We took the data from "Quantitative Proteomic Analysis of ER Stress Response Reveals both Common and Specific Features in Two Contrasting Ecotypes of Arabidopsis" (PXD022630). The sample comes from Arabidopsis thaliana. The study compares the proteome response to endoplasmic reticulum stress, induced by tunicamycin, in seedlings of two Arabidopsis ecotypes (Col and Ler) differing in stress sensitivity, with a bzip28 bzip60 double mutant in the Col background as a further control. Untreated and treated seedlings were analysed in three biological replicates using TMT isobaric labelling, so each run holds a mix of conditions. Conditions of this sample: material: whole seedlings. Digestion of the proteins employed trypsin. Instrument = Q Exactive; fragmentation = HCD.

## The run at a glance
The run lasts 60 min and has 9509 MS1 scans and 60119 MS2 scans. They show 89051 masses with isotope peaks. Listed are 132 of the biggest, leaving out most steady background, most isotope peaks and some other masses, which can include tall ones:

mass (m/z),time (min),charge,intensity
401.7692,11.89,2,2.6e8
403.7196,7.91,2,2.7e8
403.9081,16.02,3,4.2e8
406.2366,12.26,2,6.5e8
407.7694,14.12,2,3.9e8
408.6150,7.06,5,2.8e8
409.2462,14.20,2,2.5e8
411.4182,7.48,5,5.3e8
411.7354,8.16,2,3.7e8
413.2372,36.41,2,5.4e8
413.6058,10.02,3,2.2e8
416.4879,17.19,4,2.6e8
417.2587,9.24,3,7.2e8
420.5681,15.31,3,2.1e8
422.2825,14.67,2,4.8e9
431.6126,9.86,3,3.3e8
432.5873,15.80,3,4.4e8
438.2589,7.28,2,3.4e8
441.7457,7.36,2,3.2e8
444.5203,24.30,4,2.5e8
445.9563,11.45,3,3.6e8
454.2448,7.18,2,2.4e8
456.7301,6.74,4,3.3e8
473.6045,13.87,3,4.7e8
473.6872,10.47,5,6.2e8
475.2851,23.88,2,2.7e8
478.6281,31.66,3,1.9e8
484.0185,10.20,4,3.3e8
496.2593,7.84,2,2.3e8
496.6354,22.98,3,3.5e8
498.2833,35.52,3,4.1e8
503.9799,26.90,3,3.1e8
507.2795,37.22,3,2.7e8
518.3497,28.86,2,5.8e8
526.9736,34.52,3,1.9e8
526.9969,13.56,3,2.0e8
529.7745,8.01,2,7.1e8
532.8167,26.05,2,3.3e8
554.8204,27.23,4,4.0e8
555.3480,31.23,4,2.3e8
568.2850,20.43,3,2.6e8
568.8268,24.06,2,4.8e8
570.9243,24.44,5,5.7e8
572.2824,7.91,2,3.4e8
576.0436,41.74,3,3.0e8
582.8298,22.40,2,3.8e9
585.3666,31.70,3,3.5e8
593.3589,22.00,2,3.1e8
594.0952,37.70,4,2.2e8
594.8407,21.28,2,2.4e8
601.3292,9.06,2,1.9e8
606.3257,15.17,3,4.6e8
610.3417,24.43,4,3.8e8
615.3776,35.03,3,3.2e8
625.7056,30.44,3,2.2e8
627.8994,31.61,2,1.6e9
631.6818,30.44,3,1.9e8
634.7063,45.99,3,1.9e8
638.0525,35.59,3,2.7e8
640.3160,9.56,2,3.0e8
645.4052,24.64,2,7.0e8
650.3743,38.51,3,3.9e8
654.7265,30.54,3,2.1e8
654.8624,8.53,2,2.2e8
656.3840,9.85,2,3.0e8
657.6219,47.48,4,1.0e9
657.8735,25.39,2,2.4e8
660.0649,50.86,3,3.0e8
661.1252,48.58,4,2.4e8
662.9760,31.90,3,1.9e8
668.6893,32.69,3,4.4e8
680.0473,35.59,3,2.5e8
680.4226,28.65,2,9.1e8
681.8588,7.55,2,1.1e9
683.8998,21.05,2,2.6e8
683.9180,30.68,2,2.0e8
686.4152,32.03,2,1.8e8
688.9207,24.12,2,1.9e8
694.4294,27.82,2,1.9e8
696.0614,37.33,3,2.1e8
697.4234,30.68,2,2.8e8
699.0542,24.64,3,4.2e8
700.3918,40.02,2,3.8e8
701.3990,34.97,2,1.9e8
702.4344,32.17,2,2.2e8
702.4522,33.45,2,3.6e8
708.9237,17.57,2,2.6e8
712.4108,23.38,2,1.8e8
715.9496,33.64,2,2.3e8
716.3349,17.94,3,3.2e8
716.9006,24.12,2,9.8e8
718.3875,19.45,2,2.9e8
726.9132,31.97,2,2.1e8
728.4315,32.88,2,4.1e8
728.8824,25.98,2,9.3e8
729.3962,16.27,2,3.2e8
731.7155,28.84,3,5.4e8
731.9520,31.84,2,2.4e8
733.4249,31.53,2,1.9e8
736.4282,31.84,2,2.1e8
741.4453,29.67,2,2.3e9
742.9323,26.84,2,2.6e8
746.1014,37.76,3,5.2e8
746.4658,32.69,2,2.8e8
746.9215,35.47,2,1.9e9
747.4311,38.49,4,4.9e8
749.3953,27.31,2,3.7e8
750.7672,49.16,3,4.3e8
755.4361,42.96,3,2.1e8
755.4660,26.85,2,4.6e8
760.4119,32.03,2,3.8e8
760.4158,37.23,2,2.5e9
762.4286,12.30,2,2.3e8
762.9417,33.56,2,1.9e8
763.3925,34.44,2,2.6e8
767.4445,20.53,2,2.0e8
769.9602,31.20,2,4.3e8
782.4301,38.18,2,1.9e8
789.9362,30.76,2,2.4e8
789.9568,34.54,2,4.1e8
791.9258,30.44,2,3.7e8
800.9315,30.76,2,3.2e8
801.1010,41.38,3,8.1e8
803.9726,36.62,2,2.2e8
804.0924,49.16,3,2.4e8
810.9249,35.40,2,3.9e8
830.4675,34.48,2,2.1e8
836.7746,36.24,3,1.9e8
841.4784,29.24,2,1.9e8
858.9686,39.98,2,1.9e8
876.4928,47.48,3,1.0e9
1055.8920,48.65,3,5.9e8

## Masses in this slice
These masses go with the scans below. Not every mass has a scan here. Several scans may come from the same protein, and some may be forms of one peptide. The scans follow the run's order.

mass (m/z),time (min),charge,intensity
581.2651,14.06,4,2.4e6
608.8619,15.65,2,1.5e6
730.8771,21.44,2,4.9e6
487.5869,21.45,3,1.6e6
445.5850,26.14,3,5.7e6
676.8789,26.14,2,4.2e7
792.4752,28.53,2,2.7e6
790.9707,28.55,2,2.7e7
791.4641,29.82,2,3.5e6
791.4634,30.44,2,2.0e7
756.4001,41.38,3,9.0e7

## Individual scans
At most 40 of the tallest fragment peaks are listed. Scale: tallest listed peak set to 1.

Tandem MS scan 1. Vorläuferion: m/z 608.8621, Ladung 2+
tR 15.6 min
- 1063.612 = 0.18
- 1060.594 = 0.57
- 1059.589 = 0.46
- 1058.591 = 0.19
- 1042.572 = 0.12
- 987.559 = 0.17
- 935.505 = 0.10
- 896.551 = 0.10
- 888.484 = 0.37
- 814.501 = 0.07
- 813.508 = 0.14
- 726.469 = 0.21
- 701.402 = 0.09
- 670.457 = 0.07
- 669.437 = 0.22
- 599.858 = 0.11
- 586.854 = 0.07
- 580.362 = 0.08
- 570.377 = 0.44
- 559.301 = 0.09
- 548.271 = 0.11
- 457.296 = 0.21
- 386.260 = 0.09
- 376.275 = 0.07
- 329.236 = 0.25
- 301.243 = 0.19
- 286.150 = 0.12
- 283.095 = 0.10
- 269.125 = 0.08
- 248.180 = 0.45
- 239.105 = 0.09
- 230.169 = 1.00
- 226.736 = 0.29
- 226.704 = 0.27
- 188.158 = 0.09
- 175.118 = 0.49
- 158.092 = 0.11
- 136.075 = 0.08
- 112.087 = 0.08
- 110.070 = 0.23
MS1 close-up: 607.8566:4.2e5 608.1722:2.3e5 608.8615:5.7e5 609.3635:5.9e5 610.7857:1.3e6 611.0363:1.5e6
Interpreted peaks:
- y1 +R, 175.118
- y5, 548.271
- y9, 888.484
- b1 +[TMT6plex]-V, 329.236
- b2 +G, 386.260
- b3 +A, 457.296
- b4 +L, 570.377
- b5 +V, 669.437
- b6 +G, 726.469
- b7 +S, 813.508
- y1-NH3, 158.092
- y2-NH3, 286.150
- b8-H2O, 896.551
- a1, 301.243
- p-H2O(2+), 599.858
- imm(R-NH3), 112.087
- whole tag, 230.169
- b7+i, 814.501
Plausible peptides:
1. [TMT6plex]-VGALVGSTQR [very strong]

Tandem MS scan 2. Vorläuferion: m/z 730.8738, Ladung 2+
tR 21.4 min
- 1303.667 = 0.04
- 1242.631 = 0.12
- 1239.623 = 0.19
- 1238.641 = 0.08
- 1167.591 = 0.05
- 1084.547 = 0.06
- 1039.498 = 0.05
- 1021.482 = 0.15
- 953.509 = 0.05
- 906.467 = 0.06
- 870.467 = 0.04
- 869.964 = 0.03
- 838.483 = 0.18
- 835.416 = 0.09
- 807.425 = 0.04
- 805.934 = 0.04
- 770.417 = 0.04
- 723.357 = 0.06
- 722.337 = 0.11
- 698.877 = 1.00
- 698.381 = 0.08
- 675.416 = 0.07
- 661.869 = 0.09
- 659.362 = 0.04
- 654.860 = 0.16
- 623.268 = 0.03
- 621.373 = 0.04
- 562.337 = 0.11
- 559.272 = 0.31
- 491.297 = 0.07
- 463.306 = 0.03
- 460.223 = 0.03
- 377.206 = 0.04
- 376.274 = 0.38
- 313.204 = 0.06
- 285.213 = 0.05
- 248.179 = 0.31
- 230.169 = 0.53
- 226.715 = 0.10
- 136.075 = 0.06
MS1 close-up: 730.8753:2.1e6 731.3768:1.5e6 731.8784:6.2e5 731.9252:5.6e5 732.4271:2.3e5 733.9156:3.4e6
Interpreted peaks:
- y1 +K[TMT6plex], 376.274
- y2 +D, 491.297
- y3 +A, 562.337
- y4 +L, 675.416
- y5 +Y, 838.483
- y6 +D, 953.509
- y7 +M, 1084.547
- b1 +[TMT6plex]-M[Oxidation], 377.206
- b3 +MD, 623.268
- b3-CH4SO, 559.272
- b4-CH4SO, 722.337
- b5-CH4SO, 835.416
- b6-CH4SO, 906.467
- b7-CH4SO, 1021.482
- p-CH4SO(2+), 698.877
- imm(Y), 136.075
- whole tag, 230.169
Plausible peptides:
1. [TMT6plex]-M[Oxidation]MDYLADK[TMT6plex] [very strong]

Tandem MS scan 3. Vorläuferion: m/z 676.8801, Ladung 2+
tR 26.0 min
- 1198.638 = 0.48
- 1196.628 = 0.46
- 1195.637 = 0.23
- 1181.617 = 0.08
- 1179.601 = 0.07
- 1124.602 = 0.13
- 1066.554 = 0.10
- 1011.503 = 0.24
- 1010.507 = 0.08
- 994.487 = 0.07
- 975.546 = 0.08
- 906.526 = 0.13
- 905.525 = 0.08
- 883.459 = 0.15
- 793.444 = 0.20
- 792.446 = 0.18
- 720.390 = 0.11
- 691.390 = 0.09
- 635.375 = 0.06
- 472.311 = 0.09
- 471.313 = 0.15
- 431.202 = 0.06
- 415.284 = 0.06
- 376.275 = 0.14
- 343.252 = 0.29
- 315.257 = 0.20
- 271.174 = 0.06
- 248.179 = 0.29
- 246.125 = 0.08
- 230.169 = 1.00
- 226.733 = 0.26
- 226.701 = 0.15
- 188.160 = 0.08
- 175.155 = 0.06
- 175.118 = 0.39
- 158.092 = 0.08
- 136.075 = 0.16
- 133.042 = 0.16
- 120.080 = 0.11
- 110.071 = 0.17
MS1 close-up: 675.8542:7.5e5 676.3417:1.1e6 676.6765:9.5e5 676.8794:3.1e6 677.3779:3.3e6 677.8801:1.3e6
Interpreted peaks:
- y1 +R, 175.118
- y8, 1010.507
- b1 +[TMT6plex]-I, 343.252
- b2 +Q, 471.313
- b4 +YG, 691.390
- b5 +T, 792.446
- b6 +L, 905.525
- y1-NH3, 158.092
- y2-NH3, 271.174
- y3-NH3, 431.202
- a1, 315.257
- imm(C(cam)), 133.042
- imm(Y), 136.075
- whole tag, 230.169
- b2+i, 472.311
Plausible peptides:
1. [TMT6plex]-IQYGTLC[Carbamidomethyl]IR [very strong]

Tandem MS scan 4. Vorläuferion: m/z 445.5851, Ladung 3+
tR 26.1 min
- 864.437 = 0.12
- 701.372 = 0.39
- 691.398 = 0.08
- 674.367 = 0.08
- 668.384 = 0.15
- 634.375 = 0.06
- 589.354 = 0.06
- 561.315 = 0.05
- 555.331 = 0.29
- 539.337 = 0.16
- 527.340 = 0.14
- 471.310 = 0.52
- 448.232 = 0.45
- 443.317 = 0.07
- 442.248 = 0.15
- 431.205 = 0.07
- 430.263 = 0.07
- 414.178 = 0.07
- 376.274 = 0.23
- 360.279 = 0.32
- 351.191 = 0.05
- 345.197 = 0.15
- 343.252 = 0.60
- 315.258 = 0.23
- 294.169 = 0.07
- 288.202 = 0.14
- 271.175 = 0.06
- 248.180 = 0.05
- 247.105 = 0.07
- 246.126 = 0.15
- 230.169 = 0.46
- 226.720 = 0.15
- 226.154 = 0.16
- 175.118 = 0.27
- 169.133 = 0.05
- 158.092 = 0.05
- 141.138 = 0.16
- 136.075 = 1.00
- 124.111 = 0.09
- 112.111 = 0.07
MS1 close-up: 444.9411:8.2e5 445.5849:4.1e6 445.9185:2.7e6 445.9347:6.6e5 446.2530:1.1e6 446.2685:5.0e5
Compared with scan 3, this peptide measures about 18.01 Da lighter. Recurring here: that scan's b1, b2, b4 and y1.
Interpreted peaks:
- y1 +R, 175.118
- y2 +I, 288.202
- y3 +C[Carbamidomethyl], 448.232
- y4 +L, 561.315
- y6 +GT[Dehydrated], 701.372
- y6(2+), 351.191
- y7 +Y, 864.437
- b1 +[TMT6plex]-I, 343.252
- b2 +Q, 471.310
- b3 +Y, 634.375
- b4 +G, 691.398
- y1-NH3, 158.092
- y2-NH3, 271.175
- y3-NH3, 431.205
- b4-NH3, 674.367
- a1, 315.258
- a2, 443.317
- int(GT[Dehydrated]LC[Carbamidomethyl]), 414.178
- imm(Y), 136.075
- whole tag, 230.169
Plausible peptides:
1. [TMT6plex]-IQYGT[Dehydrated]LC[Carbamidomethyl]IR [strong]

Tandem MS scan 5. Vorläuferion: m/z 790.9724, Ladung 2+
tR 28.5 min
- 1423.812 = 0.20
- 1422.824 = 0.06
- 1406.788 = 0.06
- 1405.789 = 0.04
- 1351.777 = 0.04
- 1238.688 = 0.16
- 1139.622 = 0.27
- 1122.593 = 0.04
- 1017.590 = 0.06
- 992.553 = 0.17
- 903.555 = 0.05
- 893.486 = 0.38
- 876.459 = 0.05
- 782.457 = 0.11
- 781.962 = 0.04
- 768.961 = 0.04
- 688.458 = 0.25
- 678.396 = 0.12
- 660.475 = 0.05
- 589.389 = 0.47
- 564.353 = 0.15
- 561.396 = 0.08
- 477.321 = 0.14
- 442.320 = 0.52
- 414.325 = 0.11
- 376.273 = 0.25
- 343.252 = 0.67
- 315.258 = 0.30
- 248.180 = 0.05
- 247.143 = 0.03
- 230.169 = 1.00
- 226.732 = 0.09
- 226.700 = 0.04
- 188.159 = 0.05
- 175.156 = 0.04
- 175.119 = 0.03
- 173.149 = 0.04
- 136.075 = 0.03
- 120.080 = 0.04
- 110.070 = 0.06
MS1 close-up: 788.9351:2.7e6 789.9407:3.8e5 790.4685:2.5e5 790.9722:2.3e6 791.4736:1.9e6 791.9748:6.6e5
Interpreted peaks:
- y1 +K[TMT6plex], 376.273
- y2 +T, 477.321
- y3 +S, 564.353
- y4 +N, 678.396
- y6 +TN, 893.486
- y7 +V, 992.553
- y8 +F, 1139.622
- y9 +V, 1238.688
- b1 +[TMT6plex]-L, 343.252
- b2 +V, 442.320
- b3 +F, 589.389
- b4 +V, 688.458
- b6 +TN, 903.555
- b7 +N, 1017.590
- y6-NH3, 876.459
- y8-NH3, 1122.593
- a1, 315.258
- a2, 414.325
- a3, 561.396
- p-H2O(2+), 781.962
- p-NH3(2+), 782.457
- int(VF), 247.143
- imm(F), 120.080
- whole tag, 230.169
Plausible peptides:
1. [TMT6plex]-LVFVTNNSTK[TMT6plex] [very strong]

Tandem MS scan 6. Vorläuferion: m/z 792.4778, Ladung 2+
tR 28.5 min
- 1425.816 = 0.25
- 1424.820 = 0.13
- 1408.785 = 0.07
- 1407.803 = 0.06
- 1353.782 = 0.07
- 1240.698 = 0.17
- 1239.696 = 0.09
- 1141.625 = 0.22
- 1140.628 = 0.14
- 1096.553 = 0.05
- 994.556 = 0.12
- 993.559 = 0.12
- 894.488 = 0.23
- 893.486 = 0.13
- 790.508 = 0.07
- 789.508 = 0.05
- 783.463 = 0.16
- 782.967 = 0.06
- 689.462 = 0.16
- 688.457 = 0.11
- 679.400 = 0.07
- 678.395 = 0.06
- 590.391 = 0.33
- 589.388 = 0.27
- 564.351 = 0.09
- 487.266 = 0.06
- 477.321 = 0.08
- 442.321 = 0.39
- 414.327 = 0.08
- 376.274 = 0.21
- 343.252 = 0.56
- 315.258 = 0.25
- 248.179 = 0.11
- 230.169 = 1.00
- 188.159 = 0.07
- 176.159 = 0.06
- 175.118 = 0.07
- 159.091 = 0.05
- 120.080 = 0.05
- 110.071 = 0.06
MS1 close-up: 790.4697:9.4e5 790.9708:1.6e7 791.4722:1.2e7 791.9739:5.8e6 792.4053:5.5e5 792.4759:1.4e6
Interpreted peaks:
- y1 +K[TMT6plex], 376.274
- y2 +T, 477.321
- y3 +S, 564.351
- y4 +N, 678.395
- y6 +TN, 893.486
- b1 +[TMT6plex]-L, 343.252
- b2 +V, 442.321
- b3 +F, 589.388
- b4 +V, 688.457
- b5 +T, 789.508
- a1, 315.258
- a2, 414.327
- imm(F), 120.080
- whole tag, 230.169
- b3+i, 590.391
- y4+i, 679.400
- b4+i, 689.462
- b5+i, 790.508
- y6+i, 894.488
Plausible peptides:
1. [TMT6plex]-LVFVTNNSTK[TMT6plex] at M+3 [strong]

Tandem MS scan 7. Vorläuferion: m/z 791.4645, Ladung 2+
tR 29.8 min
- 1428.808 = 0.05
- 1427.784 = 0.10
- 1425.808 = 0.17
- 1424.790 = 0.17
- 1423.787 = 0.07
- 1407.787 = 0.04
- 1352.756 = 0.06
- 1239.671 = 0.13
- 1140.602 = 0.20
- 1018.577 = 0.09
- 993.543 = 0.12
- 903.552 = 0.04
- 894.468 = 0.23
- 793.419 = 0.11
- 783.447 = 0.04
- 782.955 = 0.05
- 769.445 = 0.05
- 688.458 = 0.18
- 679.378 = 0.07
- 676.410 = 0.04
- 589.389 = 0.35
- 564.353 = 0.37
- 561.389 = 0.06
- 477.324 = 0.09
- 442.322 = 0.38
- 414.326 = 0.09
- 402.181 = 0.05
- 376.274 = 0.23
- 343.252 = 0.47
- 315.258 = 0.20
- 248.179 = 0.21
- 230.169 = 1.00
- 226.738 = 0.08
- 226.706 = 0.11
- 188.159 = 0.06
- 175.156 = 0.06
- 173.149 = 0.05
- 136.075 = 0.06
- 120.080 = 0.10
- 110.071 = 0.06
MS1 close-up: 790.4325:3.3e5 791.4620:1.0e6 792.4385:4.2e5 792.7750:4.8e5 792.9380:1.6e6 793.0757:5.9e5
Relative to scan 5, the neutral mass is about 0.98 Da heavier. The peaks in common include that scan's b1, b2, b3, b4, b6, y1, y2 and y3. Moved by the same mass: scan 5's b7 to 1018.577, y4 to 679.378, y6 to 894.468, y7 to 993.543, y8 to 1140.602.
Interpreted peaks:
- y1 +K[TMT6plex], 376.274
- y2 +T, 477.324
- y3 +S, 564.353
- y4 +N[Deamidated], 679.378
- y5 +N, 793.419
- y6 +T, 894.468
- y7 +V, 993.543
- y8 +F, 1140.602
- y9 +V, 1239.671
- b1 +[TMT6plex]-L, 343.252
- b2 +V, 442.322
- b3 +F, 589.389
- b4 +V, 688.458
- b6 +TN, 903.552
- b7 +N[Deamidated], 1018.577
- a1, 315.258
- a2, 414.326
- a3, 561.389
- p-NH3(2+), 782.955
- imm(F), 120.080
- whole tag, 230.169
- p-NH3(2+)+i, 783.447
Plausible peptides:
1. [TMT6plex]-LVFVTNN[Deamidated]STK[TMT6plex] [very strong]

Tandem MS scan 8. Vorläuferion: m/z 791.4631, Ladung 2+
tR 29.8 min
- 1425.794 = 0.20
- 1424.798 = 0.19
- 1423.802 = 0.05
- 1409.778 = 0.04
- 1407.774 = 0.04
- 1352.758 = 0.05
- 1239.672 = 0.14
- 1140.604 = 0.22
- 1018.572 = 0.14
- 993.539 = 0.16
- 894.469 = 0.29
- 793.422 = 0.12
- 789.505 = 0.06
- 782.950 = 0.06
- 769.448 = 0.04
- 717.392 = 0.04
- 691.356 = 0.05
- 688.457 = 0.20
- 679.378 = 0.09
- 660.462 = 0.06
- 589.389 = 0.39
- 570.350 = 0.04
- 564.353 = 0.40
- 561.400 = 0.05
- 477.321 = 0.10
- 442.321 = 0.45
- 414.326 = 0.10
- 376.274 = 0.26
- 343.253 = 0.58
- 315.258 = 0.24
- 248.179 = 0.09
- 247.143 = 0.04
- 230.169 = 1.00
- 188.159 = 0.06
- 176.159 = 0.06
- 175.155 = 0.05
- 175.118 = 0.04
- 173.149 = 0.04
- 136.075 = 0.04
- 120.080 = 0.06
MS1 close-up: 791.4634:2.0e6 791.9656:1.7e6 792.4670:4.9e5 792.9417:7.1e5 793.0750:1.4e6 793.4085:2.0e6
The same precursor as scan 7 and at about the same time. Recurring here: scan 7's y2, y3, y4, y5, y6, y7, y8 and y9.
Interpreted peaks:
- y1 +K[TMT6plex], 376.274
- y2 +T, 477.321
- y3 +S, 564.353
- y4 +N[Deamidated], 679.378
- y5 +N, 793.422
- y6 +T, 894.469
- y7 +V, 993.539
- y8 +F, 1140.604
- y9 +V, 1239.672
- b1 +[TMT6plex]-L, 343.253
- b2 +V, 442.321
- b3 +F, 589.389
- b4 +V, 688.457
- b5 +T, 789.505
- b7 +NN[Deamidated], 1018.572
- a1, 315.258
- a2, 414.326
- a4, 660.462
- p-NH3(2+), 782.950
- int(VF), 247.143
- imm(F), 120.080
- whole tag, 230.169
Plausible peptides:
1. [TMT6plex]-LVFVTNN[Deamidated]STK[TMT6plex] [very strong]

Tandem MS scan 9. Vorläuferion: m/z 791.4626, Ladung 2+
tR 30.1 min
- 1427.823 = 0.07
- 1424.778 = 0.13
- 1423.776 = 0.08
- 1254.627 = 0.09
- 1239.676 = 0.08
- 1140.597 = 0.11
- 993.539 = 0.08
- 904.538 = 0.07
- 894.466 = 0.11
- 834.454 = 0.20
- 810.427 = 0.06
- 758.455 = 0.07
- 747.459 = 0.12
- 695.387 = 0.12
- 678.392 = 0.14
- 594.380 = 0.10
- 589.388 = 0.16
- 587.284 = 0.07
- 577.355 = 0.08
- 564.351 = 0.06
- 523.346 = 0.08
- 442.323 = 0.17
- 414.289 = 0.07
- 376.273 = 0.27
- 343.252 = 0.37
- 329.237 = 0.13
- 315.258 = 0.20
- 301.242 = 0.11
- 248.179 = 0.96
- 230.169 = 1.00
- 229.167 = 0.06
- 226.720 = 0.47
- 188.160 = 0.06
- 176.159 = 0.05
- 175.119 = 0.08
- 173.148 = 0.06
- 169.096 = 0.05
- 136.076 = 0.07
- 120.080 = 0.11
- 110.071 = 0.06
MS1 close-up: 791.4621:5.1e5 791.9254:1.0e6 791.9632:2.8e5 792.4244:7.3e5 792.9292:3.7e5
The same precursor as scan 8 and at about the same time. A modification may sit on another residue here, which would move the fragments between the two sites. The peaks in common include that scan's b2, b3, y1, y3, y6, y7, y8 and y9.
Interpreted peaks:
- y1 +K[TMT6plex], 376.273
- y3 +ST, 564.351
- y4 +N, 678.392
- y6 +TN[Deamidated], 894.466
- y7 +V, 993.539
- y8 +F, 1140.597
- y9 +V, 1239.676
- b1 +[TMT6plex]-L, 343.252
- b2 +V, 442.323
- b3 +F, 589.388
- b6 +VTN[Deamidated], 904.538
- a1, 315.258
- imm(F), 120.080
- whole tag, 230.169
Plausible peptides:
1. [TMT6plex]-LVFVTN[Deamidated]NSTK[TMT6plex] [very strong]

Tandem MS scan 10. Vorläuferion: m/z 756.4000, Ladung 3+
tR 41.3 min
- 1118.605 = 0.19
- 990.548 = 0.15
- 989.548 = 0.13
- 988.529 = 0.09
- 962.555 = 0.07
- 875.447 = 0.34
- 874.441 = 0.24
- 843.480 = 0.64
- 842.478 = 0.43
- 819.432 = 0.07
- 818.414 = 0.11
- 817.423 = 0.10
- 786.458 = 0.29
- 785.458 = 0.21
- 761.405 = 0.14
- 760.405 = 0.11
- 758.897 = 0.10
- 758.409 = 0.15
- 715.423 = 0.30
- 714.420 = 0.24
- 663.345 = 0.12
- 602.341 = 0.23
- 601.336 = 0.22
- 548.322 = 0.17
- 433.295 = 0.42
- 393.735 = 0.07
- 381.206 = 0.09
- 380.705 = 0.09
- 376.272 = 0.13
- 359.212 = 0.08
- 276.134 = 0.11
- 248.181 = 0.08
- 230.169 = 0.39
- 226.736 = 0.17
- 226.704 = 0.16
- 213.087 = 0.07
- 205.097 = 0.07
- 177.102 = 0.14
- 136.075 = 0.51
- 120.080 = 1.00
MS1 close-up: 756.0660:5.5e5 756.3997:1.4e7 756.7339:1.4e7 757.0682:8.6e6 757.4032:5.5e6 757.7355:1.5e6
Interpreted peaks:
- y1 +K[TMT6plex], 376.272
- y2 +G, 433.295
- y3 +D, 548.322
- y4 +D, 663.345
- y5 +P, 760.405
- y5(2+), 380.705
- y6 +G, 817.423
- y7 +G, 874.441
- b1 +[TMT6plex]-E, 359.212
- b3 +LE, 601.336
- b4 +L, 714.420
- b5 +A, 785.458
- b6 +G, 842.478
- b7 +F, 989.548
- int(GF-CO), 177.102
- int(GF), 205.097
- int(PD), 213.087
- int(FQ), 276.134
- imm(F), 120.080
- imm(Y), 136.075
- whole tag, 230.169
- b7+i, 990.548
Plausible peptides:
1. [TMT6plex]-ELELAGFQYLGGPDDGK[TMT6plex] [very strong]

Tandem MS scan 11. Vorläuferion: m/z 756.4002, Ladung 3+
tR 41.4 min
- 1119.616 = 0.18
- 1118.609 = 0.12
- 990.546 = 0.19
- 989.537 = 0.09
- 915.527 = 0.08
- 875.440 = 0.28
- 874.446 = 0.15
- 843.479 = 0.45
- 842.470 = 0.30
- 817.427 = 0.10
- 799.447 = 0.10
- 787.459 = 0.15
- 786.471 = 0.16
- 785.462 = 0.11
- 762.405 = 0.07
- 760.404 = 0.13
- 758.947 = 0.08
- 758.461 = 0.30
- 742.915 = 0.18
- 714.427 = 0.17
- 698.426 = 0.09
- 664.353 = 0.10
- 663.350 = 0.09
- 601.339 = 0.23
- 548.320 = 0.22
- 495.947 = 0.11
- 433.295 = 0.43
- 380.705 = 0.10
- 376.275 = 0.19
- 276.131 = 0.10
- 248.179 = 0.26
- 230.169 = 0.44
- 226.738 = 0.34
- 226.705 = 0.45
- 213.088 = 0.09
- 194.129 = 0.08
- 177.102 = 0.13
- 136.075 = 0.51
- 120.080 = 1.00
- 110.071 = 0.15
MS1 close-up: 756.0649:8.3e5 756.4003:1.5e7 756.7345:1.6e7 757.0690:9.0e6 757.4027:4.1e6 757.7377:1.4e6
The same precursor as scan 10 and at about the same time. The peaks in common include that scan's y1, y2, y3, y4, y5, y5(2+), y6 and y7.
Interpreted peaks:
- y1 +K[TMT6plex], 376.275
- y2 +G, 433.295
- y3 +D, 548.320
- y4 +D, 663.350
- y5 +P, 760.404
- y5(2+), 380.705
- y6 +G, 817.427
- y7 +G, 874.446
- b3 +[TMT6plex]-ELE, 601.339
- b4 +L, 714.427
- b5 +A, 785.462
- b6 +G, 842.470
- b7 +F, 989.537
- int(PD), 213.088
- int(FQ), 276.131
- imm(F), 120.080
- imm(Y), 136.075
- whole tag, 230.169
Plausible peptides:
1. [TMT6plex]-ELELAGFQYLGGPDDGK[TMT6plex] [very strong]

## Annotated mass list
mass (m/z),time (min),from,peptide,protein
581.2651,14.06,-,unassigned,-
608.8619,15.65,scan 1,[TMT6plex]-VGALVGSTQR,PGLP1B (or a close relative)
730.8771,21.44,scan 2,[TMT6plex]-M[Oxidation]MDYLADK[TMT6plex],PGLP1B (or a close relative)
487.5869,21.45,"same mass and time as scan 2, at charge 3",[TMT6plex]-M[Oxidation]MDYLADK[TMT6plex],PGLP1B (or a close relative)
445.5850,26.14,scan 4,[TMT6plex]-IQYGT[Dehydrated]LC[Carbamidomethyl]IR,PGLP1B (or a close relative)
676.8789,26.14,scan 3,[TMT6plex]-IQYGTLC[Carbamidomethyl]IR,PGLP1B (or a close relative)
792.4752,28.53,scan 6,[TMT6plex]-LVFVTNNSTK[TMT6plex] at M+3,PGLP1B (or a close relative)
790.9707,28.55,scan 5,[TMT6plex]-LVFVTNNSTK[TMT6plex],PGLP1B (or a close relative)
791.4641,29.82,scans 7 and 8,[TMT6plex]-LVFVTNN[Deamidated]STK[TMT6plex],PGLP1B (or a close relative)
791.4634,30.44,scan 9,[TMT6plex]-LVFVTN[Deamidated]NSTK[TMT6plex],PGLP1B (or a close relative)
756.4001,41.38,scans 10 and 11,[TMT6plex]-ELELAGFQYLGGPDDGK[TMT6plex],PGLP1B (or a close relative)

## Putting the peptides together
- Scans 1, 2, 3, 4, 5, 6, 7, 8, 9, 10 and 11: 5 peptides of Phosphoglycolate phosphatase 1B, chloroplastic (PGLP1B, P0DKC4). These scans cover residues 114-123, 177-193, 226-234, 265-274 and 286-293 of its 362 residues. Each could also come from a close relative.